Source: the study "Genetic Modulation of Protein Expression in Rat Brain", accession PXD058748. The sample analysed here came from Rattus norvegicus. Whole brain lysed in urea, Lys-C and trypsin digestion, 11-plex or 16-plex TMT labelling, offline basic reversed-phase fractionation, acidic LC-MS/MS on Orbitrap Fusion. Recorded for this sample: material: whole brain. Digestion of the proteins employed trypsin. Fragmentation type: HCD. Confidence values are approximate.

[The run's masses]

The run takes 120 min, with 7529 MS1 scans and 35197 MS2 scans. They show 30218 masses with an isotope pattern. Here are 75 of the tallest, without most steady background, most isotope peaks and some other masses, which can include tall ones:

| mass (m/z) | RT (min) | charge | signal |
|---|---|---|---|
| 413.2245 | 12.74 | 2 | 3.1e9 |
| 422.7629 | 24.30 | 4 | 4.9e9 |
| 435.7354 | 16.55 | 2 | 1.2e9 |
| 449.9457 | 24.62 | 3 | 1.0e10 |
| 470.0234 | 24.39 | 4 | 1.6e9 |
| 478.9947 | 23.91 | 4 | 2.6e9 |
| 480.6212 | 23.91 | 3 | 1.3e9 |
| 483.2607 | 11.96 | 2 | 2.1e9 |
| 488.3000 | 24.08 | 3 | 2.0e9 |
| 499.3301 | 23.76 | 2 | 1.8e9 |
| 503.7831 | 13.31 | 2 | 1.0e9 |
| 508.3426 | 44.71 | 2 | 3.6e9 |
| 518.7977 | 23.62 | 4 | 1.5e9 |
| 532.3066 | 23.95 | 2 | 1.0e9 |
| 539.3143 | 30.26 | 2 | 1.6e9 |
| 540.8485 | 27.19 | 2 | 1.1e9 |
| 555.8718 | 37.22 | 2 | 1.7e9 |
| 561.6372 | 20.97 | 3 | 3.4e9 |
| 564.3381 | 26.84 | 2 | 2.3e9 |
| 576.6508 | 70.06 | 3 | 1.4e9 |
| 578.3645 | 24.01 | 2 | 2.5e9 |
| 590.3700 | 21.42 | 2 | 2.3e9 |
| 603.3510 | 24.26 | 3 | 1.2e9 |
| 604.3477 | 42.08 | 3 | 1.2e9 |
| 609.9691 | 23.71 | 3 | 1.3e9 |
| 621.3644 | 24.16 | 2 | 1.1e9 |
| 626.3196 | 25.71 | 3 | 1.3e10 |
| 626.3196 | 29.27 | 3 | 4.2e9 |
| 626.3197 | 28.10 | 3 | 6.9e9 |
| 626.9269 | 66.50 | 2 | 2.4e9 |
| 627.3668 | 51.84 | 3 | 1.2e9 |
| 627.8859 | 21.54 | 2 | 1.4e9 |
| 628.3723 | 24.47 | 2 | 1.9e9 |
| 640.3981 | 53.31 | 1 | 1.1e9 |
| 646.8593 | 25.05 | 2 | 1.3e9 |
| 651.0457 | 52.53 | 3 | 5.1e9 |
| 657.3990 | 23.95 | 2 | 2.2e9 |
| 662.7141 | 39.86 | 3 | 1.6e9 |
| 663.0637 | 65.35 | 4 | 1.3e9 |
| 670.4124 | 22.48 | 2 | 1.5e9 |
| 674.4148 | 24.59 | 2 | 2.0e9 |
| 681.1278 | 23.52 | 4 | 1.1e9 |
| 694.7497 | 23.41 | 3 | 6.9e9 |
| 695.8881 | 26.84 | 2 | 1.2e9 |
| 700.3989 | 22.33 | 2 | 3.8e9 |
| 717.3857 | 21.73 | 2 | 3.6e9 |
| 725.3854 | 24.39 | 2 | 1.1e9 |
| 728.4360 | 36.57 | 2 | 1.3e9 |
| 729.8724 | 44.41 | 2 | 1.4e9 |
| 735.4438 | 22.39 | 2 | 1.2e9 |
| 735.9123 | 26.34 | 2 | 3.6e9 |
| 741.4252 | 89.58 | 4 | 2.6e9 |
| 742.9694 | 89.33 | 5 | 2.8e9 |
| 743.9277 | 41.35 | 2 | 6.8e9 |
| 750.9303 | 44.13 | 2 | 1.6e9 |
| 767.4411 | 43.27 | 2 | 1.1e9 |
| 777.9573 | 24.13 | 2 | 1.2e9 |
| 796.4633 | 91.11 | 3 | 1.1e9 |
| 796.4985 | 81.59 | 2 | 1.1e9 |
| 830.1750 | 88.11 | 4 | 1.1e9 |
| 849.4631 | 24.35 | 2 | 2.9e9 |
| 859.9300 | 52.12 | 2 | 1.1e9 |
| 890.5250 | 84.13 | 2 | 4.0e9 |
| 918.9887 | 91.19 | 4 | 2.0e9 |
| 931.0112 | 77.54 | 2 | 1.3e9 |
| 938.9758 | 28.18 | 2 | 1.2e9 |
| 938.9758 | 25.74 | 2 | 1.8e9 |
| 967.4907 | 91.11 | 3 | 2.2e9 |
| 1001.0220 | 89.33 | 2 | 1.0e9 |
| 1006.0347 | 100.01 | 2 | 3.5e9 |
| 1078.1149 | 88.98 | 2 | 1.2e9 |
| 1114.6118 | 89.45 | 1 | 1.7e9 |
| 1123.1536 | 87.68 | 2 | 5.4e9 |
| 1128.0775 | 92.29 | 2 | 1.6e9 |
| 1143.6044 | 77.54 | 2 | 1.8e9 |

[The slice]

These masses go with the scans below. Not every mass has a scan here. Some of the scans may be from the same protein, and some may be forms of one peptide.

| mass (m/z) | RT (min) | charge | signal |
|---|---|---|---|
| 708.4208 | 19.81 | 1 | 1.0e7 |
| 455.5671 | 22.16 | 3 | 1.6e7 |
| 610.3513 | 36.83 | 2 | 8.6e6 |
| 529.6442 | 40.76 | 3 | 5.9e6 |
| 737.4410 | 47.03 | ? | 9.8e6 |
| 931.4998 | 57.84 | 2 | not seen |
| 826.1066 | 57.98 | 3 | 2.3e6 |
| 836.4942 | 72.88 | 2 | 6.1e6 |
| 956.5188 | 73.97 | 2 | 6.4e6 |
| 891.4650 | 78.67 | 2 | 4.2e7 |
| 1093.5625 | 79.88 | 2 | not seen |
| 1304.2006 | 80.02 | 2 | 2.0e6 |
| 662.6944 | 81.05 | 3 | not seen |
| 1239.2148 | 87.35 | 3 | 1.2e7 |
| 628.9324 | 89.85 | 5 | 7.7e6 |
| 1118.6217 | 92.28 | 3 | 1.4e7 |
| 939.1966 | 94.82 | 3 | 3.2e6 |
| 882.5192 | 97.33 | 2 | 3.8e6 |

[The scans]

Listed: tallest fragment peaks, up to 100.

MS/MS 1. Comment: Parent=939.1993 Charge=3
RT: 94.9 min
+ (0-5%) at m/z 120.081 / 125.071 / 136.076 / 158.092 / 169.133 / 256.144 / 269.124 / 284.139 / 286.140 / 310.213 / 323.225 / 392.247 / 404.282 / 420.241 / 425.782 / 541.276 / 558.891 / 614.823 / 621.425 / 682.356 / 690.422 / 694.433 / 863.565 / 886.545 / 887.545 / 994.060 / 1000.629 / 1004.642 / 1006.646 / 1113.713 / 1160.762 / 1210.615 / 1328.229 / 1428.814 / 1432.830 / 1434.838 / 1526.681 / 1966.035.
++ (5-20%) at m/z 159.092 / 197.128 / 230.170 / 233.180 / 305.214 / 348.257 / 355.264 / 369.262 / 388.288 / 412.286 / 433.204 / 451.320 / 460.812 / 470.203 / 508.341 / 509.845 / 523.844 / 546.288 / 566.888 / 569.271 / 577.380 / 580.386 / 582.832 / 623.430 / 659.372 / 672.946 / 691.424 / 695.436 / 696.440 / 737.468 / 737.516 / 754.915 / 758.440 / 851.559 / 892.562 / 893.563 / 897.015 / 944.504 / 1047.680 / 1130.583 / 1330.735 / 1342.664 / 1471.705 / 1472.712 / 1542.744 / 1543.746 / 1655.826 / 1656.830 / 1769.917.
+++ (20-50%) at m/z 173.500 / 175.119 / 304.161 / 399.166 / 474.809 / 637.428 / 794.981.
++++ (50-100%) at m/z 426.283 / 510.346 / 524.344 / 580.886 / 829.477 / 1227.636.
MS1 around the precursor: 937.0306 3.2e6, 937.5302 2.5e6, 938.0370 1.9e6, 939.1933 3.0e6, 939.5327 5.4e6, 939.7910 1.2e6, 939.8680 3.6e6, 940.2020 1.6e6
Likeliest peptide: (tmtpro)-K(tmtpro)NPVLLAEDPWDAVLLEER, 0.99
Source protein: Phosphatidylinositol 4-phosphate 3-kinase C2 domain-containing subunit alpha (Pik3c2a, D3ZTF6)
Interpreted peaks:
mz,ion
524.34,b4 2+
1227.64,y10
580.89,b5 2+
829.48,y7
426.28,b2 2+
637.43,b6 2+
304.16,y2
175.12,y1
474.81,b3 2+
794.98,b9 2+
399.17,DPW internal
659.37,y5
944.50,y8
369.26,b1 2+
672.95,b7 2+
305.21,tag ion
470.20,PWDA internal
851.56,b2
1543.75,y13 iso1
1342.66,y11
737.47,b8 2+
1130.58,y9
737.52,b1
546.29,y4
1542.74,y13
758.44,y6
1656.83,y14 iso1
433.20,y3
1472.71,y12 iso1
1047.68,b4
569.27,PWDAV internal
197.13,PV internal
1471.71,y12
159.09,imm(W)
1655.83,y14
1160.76,b5
256.14,PW-CO internal
682.36,PWDAVL internal
994.06,b12 2+
169.13,PV-CO internal
284.14,PW internal
310.21,PVL internal
1210.62,y10-NH3
158.09,y1-NH3
286.14,DAV internal

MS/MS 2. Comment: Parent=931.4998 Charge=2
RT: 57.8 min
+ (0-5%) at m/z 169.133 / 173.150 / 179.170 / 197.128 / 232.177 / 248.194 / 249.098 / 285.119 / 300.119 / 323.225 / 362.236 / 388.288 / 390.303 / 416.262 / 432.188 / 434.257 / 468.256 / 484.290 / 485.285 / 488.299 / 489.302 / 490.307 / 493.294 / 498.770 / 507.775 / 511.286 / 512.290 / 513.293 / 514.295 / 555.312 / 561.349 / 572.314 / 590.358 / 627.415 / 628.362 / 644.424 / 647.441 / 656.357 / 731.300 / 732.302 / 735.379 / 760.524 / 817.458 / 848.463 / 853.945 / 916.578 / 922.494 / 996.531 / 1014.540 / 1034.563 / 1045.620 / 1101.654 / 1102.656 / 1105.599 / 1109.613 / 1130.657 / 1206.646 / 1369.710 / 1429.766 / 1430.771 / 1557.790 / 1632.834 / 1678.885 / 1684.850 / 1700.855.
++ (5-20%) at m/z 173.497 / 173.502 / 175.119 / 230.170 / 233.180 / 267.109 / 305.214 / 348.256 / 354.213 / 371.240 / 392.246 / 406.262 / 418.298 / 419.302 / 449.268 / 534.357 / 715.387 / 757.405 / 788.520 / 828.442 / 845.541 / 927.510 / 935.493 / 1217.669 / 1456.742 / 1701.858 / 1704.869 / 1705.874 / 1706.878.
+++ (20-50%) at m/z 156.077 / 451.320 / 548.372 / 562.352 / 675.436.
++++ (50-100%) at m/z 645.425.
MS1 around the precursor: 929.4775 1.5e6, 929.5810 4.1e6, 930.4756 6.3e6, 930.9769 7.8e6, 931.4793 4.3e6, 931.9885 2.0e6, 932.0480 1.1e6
Likeliest peptide: (tmtpro)-TSYTAVSLYSNPVR, 0.99
Source protein: Decorin (Dcn, Q01129)
Interpreted peaks:
mz,ion
305.21,tag ion
354.21,y3-NH3
406.26,b1
175.12,y1
371.24,y3
828.44,b5
927.51,b6
757.41,b4
935.49,y8
1456.74,y13
1105.60,y10
1206.65,y11
493.29,b2
485.29,y4
656.36,b3
1034.56,y9
1369.71,y12
996.53,b7-H2O
628.36,a3
1014.54,b7
572.31,y5
1109.61,b8-H2O
922.49,p-H2O 2+
735.38,y6
848.46,y7

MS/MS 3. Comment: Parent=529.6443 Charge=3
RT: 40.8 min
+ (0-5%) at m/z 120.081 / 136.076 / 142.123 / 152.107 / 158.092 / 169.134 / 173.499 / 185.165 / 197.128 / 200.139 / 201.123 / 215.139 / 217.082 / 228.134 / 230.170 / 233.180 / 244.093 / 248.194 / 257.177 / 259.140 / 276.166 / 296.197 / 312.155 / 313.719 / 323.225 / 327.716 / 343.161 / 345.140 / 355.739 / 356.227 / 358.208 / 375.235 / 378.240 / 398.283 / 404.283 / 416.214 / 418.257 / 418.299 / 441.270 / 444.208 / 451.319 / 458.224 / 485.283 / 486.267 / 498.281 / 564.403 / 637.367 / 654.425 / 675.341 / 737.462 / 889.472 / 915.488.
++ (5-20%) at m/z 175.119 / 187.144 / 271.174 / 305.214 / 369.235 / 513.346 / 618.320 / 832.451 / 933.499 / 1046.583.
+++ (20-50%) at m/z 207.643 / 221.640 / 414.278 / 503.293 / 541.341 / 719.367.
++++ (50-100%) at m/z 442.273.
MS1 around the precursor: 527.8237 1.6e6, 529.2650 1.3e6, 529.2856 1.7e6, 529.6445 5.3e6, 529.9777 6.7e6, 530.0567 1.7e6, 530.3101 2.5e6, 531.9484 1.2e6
Likeliest peptide: (tmtpro)-HVLTLTDQVTR, 0.99
Source protein: Integrin beta-3 (Itgb3, Q8R2H2)
Interpreted peaks:
mz,ion
442.27,b1
221.64,b1 2+
503.29,y4
541.34,b2
719.37,y6
414.28,a1
369.24,b4-H2O 2+
933.50,y8
271.17,b2 2+
175.12,y1
832.45,y7
618.32,y5
187.14,LT-CO internal
305.21,tag ion
1046.58,y9
513.35,a2
215.14,LT internal
345.14,TDQ internal
327.72,b3 2+
375.24,y3
244.09,DQ internal
259.14,y2-NH3
486.27,y4-NH3
378.24,b4 2+
276.17,y2
485.28,y4-H2O
158.09,y1-NH3
197.13,LT-H2O internal
654.43,b3
217.08,TD internal
737.46,b4-H2O
915.49,y8-H2O
358.21,y3-NH3
444.21,TDQV internal
200.14,QV-CO internal
343.16,DQV internal
228.13,QV internal
201.12,VT internal
458.22,LTDQ internal

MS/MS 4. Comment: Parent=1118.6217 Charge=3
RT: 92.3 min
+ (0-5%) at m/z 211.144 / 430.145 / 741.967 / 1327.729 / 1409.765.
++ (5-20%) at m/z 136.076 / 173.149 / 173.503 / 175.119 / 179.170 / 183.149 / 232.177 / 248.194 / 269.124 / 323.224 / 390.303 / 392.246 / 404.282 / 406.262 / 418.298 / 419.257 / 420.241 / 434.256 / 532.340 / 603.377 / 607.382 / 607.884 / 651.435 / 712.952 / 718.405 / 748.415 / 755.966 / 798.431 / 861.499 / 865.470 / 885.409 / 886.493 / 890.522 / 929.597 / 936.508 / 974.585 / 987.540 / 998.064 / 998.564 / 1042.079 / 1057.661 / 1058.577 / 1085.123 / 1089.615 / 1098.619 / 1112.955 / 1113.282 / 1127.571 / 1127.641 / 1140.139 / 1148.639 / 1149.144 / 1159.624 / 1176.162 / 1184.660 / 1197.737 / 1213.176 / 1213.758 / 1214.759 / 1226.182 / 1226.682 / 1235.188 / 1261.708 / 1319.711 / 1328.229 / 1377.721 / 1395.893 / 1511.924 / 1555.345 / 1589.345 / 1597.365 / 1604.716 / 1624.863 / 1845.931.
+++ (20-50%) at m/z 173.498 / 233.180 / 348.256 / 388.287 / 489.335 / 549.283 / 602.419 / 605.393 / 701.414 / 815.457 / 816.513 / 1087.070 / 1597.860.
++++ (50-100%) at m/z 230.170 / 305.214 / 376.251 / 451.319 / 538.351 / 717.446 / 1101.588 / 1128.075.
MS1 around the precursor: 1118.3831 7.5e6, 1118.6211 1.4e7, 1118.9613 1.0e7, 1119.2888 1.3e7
Likeliest peptide: (tmtpro)-ALLDVLQRPLSPGNSESLTATANYSK(tmtpro), 0.99
Source protein: Kalirin (Kalrn, P97924)
Interpreted peaks:
mz,ion
451.32,y1
376.25,b1
305.21,tag ion
538.35,y2
717.45,b4
489.34,b2
815.46,y4
701.41,y3
816.51,b5
348.26,a1
602.42,b3
886.49,y5
987.54,y6
1113.28,p-NH3 3+ iso1
929.60,b6
607.88,b8 2+ iso1
607.38,b8 2+
1226.68,b21-NH3 2+ iso1
1159.62,y8
1140.14,b19-NH3 2+
1058.58,y7
755.97,b11 2+
1213.76,b8
136.08,imm(Y)
1226.18,b21-NH3 2+
1112.96,p-NH3 3+
1148.64,b19 2+
269.12,PGN internal
798.43,y4-NH3
1057.66,b7
998.06,b16 2+
1089.62,b18-NH3 2+

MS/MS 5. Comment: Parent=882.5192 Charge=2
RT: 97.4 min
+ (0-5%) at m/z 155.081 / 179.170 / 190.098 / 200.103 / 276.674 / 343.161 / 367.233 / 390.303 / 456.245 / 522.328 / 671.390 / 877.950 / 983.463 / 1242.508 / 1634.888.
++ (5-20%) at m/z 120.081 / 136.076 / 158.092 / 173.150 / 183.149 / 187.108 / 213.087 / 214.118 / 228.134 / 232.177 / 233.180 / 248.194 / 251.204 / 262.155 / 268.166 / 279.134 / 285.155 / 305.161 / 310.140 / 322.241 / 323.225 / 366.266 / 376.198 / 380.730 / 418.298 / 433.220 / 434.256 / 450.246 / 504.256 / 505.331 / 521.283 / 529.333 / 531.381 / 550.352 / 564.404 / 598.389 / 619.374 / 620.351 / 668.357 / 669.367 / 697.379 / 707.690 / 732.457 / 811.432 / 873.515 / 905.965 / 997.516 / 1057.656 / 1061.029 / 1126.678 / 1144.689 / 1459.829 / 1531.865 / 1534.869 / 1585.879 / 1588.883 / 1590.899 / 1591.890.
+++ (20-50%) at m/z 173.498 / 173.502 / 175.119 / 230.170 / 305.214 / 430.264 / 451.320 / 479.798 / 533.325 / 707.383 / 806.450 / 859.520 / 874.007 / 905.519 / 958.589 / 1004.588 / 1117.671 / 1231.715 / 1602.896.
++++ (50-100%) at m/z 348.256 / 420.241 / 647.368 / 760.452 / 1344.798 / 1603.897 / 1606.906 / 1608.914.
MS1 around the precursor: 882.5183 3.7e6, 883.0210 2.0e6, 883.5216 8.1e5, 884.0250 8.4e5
Likeliest peptide: (tmtpro)-DLNIVVVSVAGAFR, 0.99
Source protein: Atlastin GTPase 2 (Atl2, A0ABK0L7Q4)
Interpreted peaks:
mz,ion
420.24,b1
1344.80,y13
647.37,b3
760.45,b4
1004.59,y10
859.52,b5
175.12,y1
1231.72,y12
305.21,tag ion
905.52,y9
533.33,b2
806.45,y8
1117.67,y11
958.59,b6
874.01,p-NH3 2+
707.38,y7
873.52,p-H2O 2+
120.08,imm(F)
305.16,y2-NH3
732.46,a4
228.13,LN internal
450.25,y4
158.09,y1-NH3
504.26,y5-NH3
505.33,a2
521.28,y5
1057.66,b7
620.35,y6
187.11,VS internal
1144.69,b8
619.37,a3
1126.68,b8-H2O
433.22,y4-NH3
376.20,y3-NH3
200.10,AGA internal

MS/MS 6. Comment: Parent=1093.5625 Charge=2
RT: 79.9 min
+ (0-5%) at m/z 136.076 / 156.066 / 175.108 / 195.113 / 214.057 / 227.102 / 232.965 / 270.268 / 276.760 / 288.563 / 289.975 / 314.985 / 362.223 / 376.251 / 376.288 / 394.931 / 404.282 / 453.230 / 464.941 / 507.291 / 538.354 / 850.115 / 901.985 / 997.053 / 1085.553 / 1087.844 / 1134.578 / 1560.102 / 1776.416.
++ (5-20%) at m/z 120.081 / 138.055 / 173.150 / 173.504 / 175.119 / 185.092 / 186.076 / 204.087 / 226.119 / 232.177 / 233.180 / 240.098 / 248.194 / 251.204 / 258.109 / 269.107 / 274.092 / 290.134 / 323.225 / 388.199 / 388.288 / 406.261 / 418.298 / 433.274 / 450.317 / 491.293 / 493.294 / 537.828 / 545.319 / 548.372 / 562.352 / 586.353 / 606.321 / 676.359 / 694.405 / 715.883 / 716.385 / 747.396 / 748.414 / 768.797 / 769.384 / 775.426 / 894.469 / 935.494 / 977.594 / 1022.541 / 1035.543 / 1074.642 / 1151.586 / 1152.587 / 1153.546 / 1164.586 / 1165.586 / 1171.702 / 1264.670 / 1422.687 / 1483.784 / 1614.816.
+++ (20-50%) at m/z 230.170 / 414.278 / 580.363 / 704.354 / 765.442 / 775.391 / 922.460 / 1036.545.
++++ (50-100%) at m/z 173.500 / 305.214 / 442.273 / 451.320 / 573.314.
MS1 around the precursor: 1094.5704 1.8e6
Likeliest peptide: (tmtpro)-HMMAFIEQEANEK(tmtpro), 0.99
Source protein: V-type proton ATPase subunit E 1 (Atp6v1e1, Q6PCU2)
Interpreted peaks:
mz,ion
442.27,b1
451.32,y1
573.31,b2
305.21,tag ion
775.39,b4
414.28,a1
704.35,b3
922.46,b5
765.44,y4
580.36,y2
694.41,y3
240.10,EQ-H2O internal
894.47,a5
545.32,a2
1165.59,b7 iso1
1152.59,y7 iso1
747.40,a4
1035.54,b6
1264.67,y8
1022.54,y6
1164.59,b7
676.36,a3
1151.59,y7
120.08,imm(F)
748.41,y4-NH3
258.11,EQ internal
562.35,y2-H2O

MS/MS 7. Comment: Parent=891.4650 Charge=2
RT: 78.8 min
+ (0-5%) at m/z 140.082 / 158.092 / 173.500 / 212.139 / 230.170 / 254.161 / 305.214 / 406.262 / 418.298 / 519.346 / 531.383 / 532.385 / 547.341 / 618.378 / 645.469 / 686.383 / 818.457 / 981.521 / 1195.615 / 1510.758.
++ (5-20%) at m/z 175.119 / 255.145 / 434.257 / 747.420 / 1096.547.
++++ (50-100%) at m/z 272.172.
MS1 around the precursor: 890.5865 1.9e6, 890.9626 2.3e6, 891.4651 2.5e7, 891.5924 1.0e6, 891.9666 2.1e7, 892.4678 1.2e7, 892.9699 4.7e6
Likeliest peptide: (tmtpro)-EIAEAYDVLSDPR, 0.99
Source protein: DnaJ (Hsp40) homolog, subfamily B, member 1 (Predicted), isoform CRA_a (Dnajb1_predicted, A6IYD8)
Interpreted peaks:
mz,ion
272.17,y2
175.12,y1
434.26,b1
255.15,y2-NH3
1096.55,b7
747.42,b4
547.34,b2
818.46,b5
618.38,b3
254.16,y2-H2O
686.38,y6
1510.76,b11
1195.62,b8
305.21,tag ion
406.26,a1
981.52,b6
158.09,y1-NH3
519.35,a2

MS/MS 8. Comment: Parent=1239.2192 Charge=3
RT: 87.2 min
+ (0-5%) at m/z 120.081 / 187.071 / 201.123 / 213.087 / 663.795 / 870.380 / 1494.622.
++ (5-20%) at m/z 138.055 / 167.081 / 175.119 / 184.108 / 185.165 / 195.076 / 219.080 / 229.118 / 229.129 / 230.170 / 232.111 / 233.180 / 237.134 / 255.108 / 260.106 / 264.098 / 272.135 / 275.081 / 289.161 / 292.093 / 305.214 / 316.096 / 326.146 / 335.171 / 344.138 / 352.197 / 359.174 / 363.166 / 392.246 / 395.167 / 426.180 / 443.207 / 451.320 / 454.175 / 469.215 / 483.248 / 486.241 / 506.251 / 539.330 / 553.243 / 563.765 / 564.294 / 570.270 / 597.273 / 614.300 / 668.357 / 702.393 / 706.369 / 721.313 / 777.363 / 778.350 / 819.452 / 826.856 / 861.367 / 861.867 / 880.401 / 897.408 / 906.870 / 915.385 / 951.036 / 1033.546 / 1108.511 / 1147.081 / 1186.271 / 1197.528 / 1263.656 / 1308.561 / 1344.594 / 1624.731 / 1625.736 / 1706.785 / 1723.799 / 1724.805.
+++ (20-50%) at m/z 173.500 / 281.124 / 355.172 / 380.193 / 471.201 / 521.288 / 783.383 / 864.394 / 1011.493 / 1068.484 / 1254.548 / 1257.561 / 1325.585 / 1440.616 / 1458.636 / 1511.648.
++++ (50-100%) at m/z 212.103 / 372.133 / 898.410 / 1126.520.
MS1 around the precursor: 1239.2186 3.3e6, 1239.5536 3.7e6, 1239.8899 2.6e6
Likeliest peptide: (tmtpro)-SEFDDIDMSNPNC(cam)VVIADAGEGFSYQNM(ox)NR, 0.90
Source protein: Phospholysine phosphohistidine inorganic pyrophosphate phosphatase (Lhpp, Q5I0D5)
Interpreted peaks:
mz,ion
898.41,b5
1126.52,b7
372.13,PNC(cam) internal
1011.49,b6
471.20,PNC(cam)V internal
1458.64,b10
1257.56,b8
1511.65,y14-CH4SO
1254.55,y11-CH4SO
783.38,b4
1068.48,y9-CH4SO
1325.59,y12-CH4SO
521.29,b2
1440.62,b10-H2O
864.39,y7-CH4SO
668.36,b3
392.25,b1
486.24,y4-CH4SO
570.27,PNC(cam)VV internal
1344.59,b9
359.17,C(cam)VV internal
1625.74,y15-CH4SO iso1
614.30,y5-CH4SO
1624.73,y15-CH4SO
777.36,y6-CH4SO
175.12,y1
272.14,y2-NH3
1724.81,y16-CH4SO iso1
289.16,y2
305.21,tag ion
1723.80,y16-CH4SO
1197.53,y10-CH4SO
326.15,NPN internal
1108.51,b7-H2O
880.40,b5-H2O
120.08,imm(F)

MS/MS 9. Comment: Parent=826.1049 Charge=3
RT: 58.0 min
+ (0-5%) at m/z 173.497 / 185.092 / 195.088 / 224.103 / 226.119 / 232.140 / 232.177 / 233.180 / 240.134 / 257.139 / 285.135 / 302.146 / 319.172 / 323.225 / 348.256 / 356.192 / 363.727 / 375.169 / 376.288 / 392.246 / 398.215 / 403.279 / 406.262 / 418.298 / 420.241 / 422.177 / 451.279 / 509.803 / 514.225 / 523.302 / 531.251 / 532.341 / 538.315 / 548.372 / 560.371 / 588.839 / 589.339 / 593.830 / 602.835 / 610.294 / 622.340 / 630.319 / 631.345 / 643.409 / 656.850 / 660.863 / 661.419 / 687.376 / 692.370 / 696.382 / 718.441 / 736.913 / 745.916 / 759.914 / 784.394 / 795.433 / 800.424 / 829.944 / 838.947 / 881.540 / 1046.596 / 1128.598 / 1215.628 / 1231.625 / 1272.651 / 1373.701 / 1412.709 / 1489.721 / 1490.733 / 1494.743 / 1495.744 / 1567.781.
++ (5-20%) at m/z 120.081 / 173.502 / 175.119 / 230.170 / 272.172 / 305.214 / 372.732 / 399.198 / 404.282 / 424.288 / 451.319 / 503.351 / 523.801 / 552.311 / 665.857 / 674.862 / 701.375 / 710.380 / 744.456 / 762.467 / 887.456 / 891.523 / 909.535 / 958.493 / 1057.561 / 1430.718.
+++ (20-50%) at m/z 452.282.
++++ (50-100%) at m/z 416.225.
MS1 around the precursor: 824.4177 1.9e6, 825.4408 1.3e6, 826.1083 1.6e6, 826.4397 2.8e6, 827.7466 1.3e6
Likeliest peptide: (tmtpro)-VVGTTFHGTGSAVASVAVDPSGR, 0.99
Source protein: WD repeat domain 47 (Wdr47, G3V9M3)
Interpreted peaks:
mz,ion
416.23,y4
665.86,b11-H2O 2+
404.28,b1
909.54,b6
762.47,b5
305.21,tag ion
958.49,y10
175.12,y1
523.80,b7 2+
701.38,b12-H2O 2+
710.38,b12 2+
552.31,b8 2+
674.86,b11 2+
120.08,imm(F)
891.52,b6-H2O
1057.56,y11
744.46,b5-H2O
887.46,y9
1430.72,y16
503.35,b2
399.20,y4-NH3
759.91,b13 2+
881.54,a6
661.42,b4
829.94,b15-H2O 2+
602.84,b9 2+
631.35,b10 2+
1272.65,y14
376.29,a1
1128.60,y12
195.09,HG internal
398.22,y4-H2O
795.43,b14 2+
593.83,b9-H2O 2+
1215.63,y13
560.37,b3
838.95,b15 2+
1373.70,y15
622.34,b10-H2O 2+
531.25,y5
800.42,y8
630.32,y6
784.39,y17 2+
643.41,b4-H2O
1412.71,y16-H2O
285.14,FH internal
514.23,y5-NH3
257.14,FH-CO internal
185.09,PS internal
302.15,y3-NH3
1567.78,y17
232.14,y2
1046.60,b7
319.17,y3

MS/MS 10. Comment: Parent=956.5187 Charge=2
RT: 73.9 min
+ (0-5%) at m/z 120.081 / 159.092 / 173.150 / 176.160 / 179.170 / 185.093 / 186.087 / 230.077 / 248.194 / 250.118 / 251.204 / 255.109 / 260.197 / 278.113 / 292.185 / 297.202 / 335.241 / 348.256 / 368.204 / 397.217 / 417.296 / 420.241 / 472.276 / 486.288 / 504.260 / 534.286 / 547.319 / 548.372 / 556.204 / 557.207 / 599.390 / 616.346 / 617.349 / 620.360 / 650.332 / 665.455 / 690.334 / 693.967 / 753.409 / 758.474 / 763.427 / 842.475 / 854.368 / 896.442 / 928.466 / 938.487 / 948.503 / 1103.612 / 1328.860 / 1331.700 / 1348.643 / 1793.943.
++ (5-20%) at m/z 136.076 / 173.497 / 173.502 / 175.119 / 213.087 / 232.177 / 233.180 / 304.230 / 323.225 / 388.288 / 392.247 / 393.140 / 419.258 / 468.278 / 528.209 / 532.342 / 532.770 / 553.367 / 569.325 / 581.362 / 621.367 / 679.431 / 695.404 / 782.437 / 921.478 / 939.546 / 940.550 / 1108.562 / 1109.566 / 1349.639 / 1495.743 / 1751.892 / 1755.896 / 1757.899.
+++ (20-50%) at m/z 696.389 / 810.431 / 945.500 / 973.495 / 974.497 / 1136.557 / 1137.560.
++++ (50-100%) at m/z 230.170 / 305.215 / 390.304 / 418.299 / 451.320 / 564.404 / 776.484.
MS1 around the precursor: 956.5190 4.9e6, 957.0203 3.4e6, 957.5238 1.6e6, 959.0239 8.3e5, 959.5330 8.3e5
Likeliest peptide: (tmtpro)-IYDNYYPDLK(tmtpro), 0.99
Source protein: Coxsackievirus and adenovirus receptor homolog (Cxadr, Q9R066)
Interpreted peaks:
mz,ion
776.48,y4
418.30,b1
451.32,y1
564.40,y2
305.22,tag ion
390.30,a1
696.39,b3
810.43,b4
974.50,b5 iso1
973.50,b5
945.50,a5
1137.56,b6 iso1
1136.56,b6
940.55,y5 iso1
581.36,b2
939.55,y5
136.08,imm(Y)
393.14,YDN internal
1108.56,a6
679.43,y3
782.44,a4
213.09,PD internal
553.37,a2
250.12,NY-CO internal
556.20,YDNY internal
278.11,NY internal
1348.64,b8
230.08,DN internal
758.47,y4-H2O
185.09,PD-CO internal

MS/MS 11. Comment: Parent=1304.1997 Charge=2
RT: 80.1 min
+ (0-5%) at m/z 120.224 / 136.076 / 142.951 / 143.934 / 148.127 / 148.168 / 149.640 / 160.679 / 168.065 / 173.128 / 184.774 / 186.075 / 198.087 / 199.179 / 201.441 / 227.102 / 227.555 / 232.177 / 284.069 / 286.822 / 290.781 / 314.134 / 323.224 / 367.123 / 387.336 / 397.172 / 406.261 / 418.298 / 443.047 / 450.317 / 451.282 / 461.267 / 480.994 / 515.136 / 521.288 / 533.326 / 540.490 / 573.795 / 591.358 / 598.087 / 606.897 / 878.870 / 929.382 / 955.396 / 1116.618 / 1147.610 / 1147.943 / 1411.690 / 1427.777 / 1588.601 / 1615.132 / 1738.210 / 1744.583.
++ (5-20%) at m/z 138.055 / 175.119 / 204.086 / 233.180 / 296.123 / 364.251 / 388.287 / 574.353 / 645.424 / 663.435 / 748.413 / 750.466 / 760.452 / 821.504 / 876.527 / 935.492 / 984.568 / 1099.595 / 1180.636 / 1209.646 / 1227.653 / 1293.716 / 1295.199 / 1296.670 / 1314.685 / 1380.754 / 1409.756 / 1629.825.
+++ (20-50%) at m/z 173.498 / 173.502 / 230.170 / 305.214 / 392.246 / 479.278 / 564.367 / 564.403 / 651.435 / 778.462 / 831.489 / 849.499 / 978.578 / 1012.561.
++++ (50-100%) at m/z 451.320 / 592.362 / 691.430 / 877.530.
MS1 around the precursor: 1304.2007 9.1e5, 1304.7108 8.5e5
Likeliest peptide: (tmtpro)-SSLVSAYSQSISDTPESIK(tmtpro), 0.99
Source protein: Double zinc ribbon and ankyrin repeat-containing protein 1 (Dzank1, D4A039)
Interpreted peaks:
mz,ion
451.32,y1
877.53,y5
691.43,b4
592.36,b3
651.44,y3
849.50,b6
479.28,b2
778.46,b5
1012.56,b7
305.21,tag ion
392.25,b1
564.37,a3
978.58,y6
831.49,b6-H2O
564.40,y2
1180.64,y8
663.44,a4
760.45,b5-H2O
1099.60,b8
1227.65,b9
574.35,b3-H2O
1409.76,b11-H2O
364.25,a1
1296.67,b10-H2O
1380.75,y10
1314.69,b10
984.57,a7
821.50,a6
1629.83,b13
1295.20,p-H2O 2+
1293.72,y9
1209.65,b9-H2O
750.47,a5
296.12,DTP-H2O internal
227.10,PE internal
314.13,DTP internal
461.27,b2-H2O
136.08,imm(Y)
451.28,a2
1427.78,b11

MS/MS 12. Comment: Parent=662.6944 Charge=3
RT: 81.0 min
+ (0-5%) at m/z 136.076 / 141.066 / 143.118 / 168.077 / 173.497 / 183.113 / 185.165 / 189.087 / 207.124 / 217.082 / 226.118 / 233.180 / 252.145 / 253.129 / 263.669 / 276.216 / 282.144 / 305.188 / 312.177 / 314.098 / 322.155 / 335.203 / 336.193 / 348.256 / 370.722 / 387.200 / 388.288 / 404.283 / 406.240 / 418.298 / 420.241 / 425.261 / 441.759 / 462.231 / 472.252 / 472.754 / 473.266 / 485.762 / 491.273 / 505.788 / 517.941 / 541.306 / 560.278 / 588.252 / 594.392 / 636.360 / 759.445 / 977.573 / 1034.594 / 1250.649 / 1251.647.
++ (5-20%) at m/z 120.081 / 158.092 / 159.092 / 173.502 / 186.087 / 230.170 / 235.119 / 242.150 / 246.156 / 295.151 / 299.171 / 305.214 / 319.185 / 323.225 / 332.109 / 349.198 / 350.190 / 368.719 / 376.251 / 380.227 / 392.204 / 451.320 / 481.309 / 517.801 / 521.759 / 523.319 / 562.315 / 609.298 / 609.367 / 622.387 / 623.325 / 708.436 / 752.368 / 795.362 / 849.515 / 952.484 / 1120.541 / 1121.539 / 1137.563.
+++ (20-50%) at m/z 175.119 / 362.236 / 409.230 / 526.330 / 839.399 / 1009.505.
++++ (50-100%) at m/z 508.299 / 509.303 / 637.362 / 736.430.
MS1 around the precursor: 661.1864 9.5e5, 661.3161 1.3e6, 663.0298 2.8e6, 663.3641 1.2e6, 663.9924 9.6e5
Likeliest peptide: (tmtpro)-GFQVLQGISEDVPHR, 0.99
Source protein: Integrator complex subunit 6 (Ints6, A0A8I6AP01)
Interpreted peaks:
mz,ion
637.36,b3
736.43,b4
509.30,b2
508.30,y4
409.23,y3
175.12,y1
839.40,y7
1009.51,y9
362.24,b1
392.20,y3-NH3
708.44,a4
849.52,b5
120.08,imm(F)
623.33,y5
235.12,PH internal
305.21,tag ion
1137.56,y10
609.37,a3
752.37,y6
299.17,LQG internal
1121.54,y10-NH3 iso1
242.15,LQ internal
1120.54,y10-NH3
158.09,y1-NH3
186.09,QG internal
332.11,SED internal
481.31,a2
952.48,y8
295.15,y2-NH3
1034.59,b7
217.08,SE internal
977.57,b6
1251.65,y11 iso1
189.09,SE-CO internal
312.18,y2
207.12,PH-CO internal
491.27,y4-NH3
1250.65,y11
560.28,y10-H2O 2+
314.10,SED-H2O internal

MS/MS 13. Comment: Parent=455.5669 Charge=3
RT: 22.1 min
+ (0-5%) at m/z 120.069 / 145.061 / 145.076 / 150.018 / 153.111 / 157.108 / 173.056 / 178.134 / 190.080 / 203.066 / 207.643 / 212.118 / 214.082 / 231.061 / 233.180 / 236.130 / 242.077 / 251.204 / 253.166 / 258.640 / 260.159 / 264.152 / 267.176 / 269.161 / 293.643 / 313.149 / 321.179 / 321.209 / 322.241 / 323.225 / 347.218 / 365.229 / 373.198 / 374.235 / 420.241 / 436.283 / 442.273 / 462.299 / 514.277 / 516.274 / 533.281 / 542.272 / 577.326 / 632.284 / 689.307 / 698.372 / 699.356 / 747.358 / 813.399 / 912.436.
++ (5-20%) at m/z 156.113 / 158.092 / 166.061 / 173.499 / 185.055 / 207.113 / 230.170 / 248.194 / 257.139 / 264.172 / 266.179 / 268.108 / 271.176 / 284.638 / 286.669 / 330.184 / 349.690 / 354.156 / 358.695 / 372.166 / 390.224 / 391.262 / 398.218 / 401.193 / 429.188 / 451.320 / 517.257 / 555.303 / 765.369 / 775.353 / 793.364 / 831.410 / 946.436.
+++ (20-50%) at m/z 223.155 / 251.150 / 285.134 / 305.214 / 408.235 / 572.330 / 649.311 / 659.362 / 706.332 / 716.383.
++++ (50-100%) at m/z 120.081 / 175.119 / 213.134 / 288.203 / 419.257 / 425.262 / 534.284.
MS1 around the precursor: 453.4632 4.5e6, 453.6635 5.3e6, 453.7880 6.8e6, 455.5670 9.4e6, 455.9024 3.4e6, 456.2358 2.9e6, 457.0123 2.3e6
Likeliest peptide: (tmtpro)-NDDGSFHIR, 0.99
Source protein: Similar to CG31653-PA, isoform CRA_a (Bltp3b, A6IFS5)
Interpreted peaks:
mz,ion
175.12,y1
425.26,y3
120.08,imm(F)
534.28,b2
419.26,b1
288.20,y2
213.13,y3 2+
572.33,y4
716.38,y6
305.21,tag ion
285.13,FH internal
408.24,y3-NH3
649.31,b3
223.16,HI-CO internal
251.15,HI internal
706.33,b4
659.36,y5
286.67,y4 2+
271.18,y2-NH3
372.17,SFH internal
391.26,a1
158.09,y1-NH3
257.14,FH-CO internal
775.35,b5-H2O
831.41,y7
429.19,GSFH internal
793.36,b5
765.37,a5
517.26,b2-NH3
330.18,y5 2+
354.16,SFH-H2O internal
946.44,y8
555.30,y4-NH3
358.70,y6 2+
398.22,FHI internal
349.69,y6-H2O 2+
203.07,DD-CO internal
231.06,DD internal
157.11,y1-H2O
699.36,y6-NH3
698.37,y6-H2O
145.06,GS internal
173.06,DG internal
321.18,y5-H2O 2+
632.28,b3-NH3
813.40,y7-H2O
516.27,b2-H2O
689.31,b4-NH3

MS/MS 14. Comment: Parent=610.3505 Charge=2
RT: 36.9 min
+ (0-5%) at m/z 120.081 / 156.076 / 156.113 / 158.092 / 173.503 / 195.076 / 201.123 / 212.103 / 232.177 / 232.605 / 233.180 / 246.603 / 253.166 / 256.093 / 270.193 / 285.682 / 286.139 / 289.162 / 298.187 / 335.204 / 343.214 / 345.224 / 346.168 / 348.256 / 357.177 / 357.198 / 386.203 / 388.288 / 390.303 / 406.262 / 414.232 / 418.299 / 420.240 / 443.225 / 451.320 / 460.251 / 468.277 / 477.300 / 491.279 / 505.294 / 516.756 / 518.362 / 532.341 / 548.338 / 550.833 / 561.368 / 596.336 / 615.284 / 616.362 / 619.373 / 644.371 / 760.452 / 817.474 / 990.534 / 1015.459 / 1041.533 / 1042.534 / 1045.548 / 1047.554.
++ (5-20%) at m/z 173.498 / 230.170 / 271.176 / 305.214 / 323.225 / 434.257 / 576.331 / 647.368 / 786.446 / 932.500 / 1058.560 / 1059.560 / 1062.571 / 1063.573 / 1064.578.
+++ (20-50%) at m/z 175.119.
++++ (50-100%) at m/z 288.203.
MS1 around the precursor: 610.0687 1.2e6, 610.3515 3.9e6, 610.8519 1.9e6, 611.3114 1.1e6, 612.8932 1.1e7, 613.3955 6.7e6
Likeliest peptide: (tmtpro)-EAAALGDIR, 0.99
Source protein: Ankrd40 protein (Ankrd40, A0A9K3Y7U6)
Interpreted peaks:
mz,ion
288.20,y2
175.12,y1
932.50,b7
647.37,b4
576.33,b3
434.26,b1
305.21,tag ion
786.45,y8
271.18,y2-NH3
505.29,b2
158.09,y1-NH3
760.45,b5
406.26,a1
817.47,b6
286.14,LGD internal
443.23,y4-NH3
619.37,a4
460.25,y4
548.34,a3
644.37,y6
270.19,y2-H2O
386.20,y3-NH3
357.18,ALGD internal
477.30,a2

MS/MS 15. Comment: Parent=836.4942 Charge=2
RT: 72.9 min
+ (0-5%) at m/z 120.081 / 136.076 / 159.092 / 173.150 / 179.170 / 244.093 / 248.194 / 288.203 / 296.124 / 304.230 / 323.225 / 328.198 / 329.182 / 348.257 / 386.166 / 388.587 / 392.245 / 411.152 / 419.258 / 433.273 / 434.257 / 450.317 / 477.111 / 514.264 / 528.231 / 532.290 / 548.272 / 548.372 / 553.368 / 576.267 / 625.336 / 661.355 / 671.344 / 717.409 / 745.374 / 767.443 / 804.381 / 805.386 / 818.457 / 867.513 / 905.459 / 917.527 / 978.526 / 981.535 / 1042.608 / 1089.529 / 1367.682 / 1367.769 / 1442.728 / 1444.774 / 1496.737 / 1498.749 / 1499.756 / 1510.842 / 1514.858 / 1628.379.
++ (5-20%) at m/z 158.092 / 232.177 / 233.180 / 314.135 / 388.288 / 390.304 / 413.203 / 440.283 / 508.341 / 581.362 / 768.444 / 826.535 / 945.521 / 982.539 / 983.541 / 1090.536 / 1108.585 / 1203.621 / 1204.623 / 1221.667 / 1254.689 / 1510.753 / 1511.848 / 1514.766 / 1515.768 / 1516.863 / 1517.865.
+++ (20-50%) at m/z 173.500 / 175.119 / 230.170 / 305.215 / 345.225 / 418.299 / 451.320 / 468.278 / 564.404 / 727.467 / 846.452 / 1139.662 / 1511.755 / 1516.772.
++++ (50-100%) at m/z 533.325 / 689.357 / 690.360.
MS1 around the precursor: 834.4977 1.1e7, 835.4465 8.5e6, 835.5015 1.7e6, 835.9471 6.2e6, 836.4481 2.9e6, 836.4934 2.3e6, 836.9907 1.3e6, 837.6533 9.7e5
Likeliest peptide: (tmtpro)-LDPSEVYLK(tmtpro), 0.99
Source protein: Membrane-associated guanylate kinase, WW and PDZ domain-containing protein 3 (Magi3, Q9JK71)
Interpreted peaks:
mz,ion
533.33,b2
451.32,y1
1139.66,y7
418.30,b1
305.22,tag ion
564.40,y2
727.47,y3
846.45,b5
390.30,a1
945.52,b6
1108.59,b7
413.20,PSEV internal
314.14,PSE internal
826.54,y4
1221.67,b8
1254.69,y8
818.46,a5
576.27,PSEVY internal
136.08,imm(Y)
717.41,b4
296.12,PSE-H2O internal
1042.61,y6
917.53,a6

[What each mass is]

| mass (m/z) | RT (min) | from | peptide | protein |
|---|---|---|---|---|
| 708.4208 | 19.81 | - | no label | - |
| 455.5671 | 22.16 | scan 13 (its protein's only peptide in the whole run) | (tmtpro)-NDDGSFHIR | Bltp3b (rests on one peptide) |
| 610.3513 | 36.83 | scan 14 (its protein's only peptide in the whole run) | (tmtpro)-EAAALGDIR | Ankrd40 (rests on one peptide) |
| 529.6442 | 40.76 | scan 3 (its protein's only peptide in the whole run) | (tmtpro)-HVLTLTDQVTR | Itgb3 (rests on one peptide) |
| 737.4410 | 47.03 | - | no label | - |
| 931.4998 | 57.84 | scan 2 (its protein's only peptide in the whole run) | (tmtpro)-TSYTAVSLYSNPVR | Dcn (rests on one peptide) |
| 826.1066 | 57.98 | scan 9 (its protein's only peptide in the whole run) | (tmtpro)-VVGTTFHGTGSAVASVAVDPSGR | Wdr47 (rests on one peptide) |
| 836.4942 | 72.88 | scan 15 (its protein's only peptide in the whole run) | (tmtpro)-LDPSEVYLK(tmtpro) | Magi3 (rests on one peptide) |
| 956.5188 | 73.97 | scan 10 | (tmtpro)-IYDNYYPDLK(tmtpro) | Cxadr |
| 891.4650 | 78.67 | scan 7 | (tmtpro)-EIAEAYDVLSDPR | DnaJ (Hsp40) homolog, subfamily B, member 1 (Predicted), isoform CRA_a (A6IYD8) |
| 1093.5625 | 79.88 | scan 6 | (tmtpro)-HMMAFIEQEANEK(tmtpro) | Atp6v1e1 |
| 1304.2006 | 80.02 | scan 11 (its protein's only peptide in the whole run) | (tmtpro)-SSLVSAYSQSISDTPESIK(tmtpro) | Dzank1 (rests on one peptide) |
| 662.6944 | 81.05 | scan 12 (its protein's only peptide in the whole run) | (tmtpro)-GFQVLQGISEDVPHR | Ints6 (rests on one peptide) |
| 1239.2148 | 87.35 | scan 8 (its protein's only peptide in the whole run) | (tmtpro)-SEFDDIDMSNPNC(cam)VVIADAGEGFSYQNM(ox)NR | Lhpp (rests on one peptide) |
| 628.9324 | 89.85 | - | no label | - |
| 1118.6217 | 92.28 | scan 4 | (tmtpro)-ALLDVLQRPLSPGNSESLTATANYSK(tmtpro) | Kalrn |
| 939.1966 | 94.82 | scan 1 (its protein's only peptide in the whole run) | (tmtpro)-K(tmtpro)NPVLLAEDPWDAVLLEER | Pik3c2a (rests on one peptide) |
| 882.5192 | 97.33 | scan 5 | (tmtpro)-DLNIVVVSVAGAFR | Atl2 |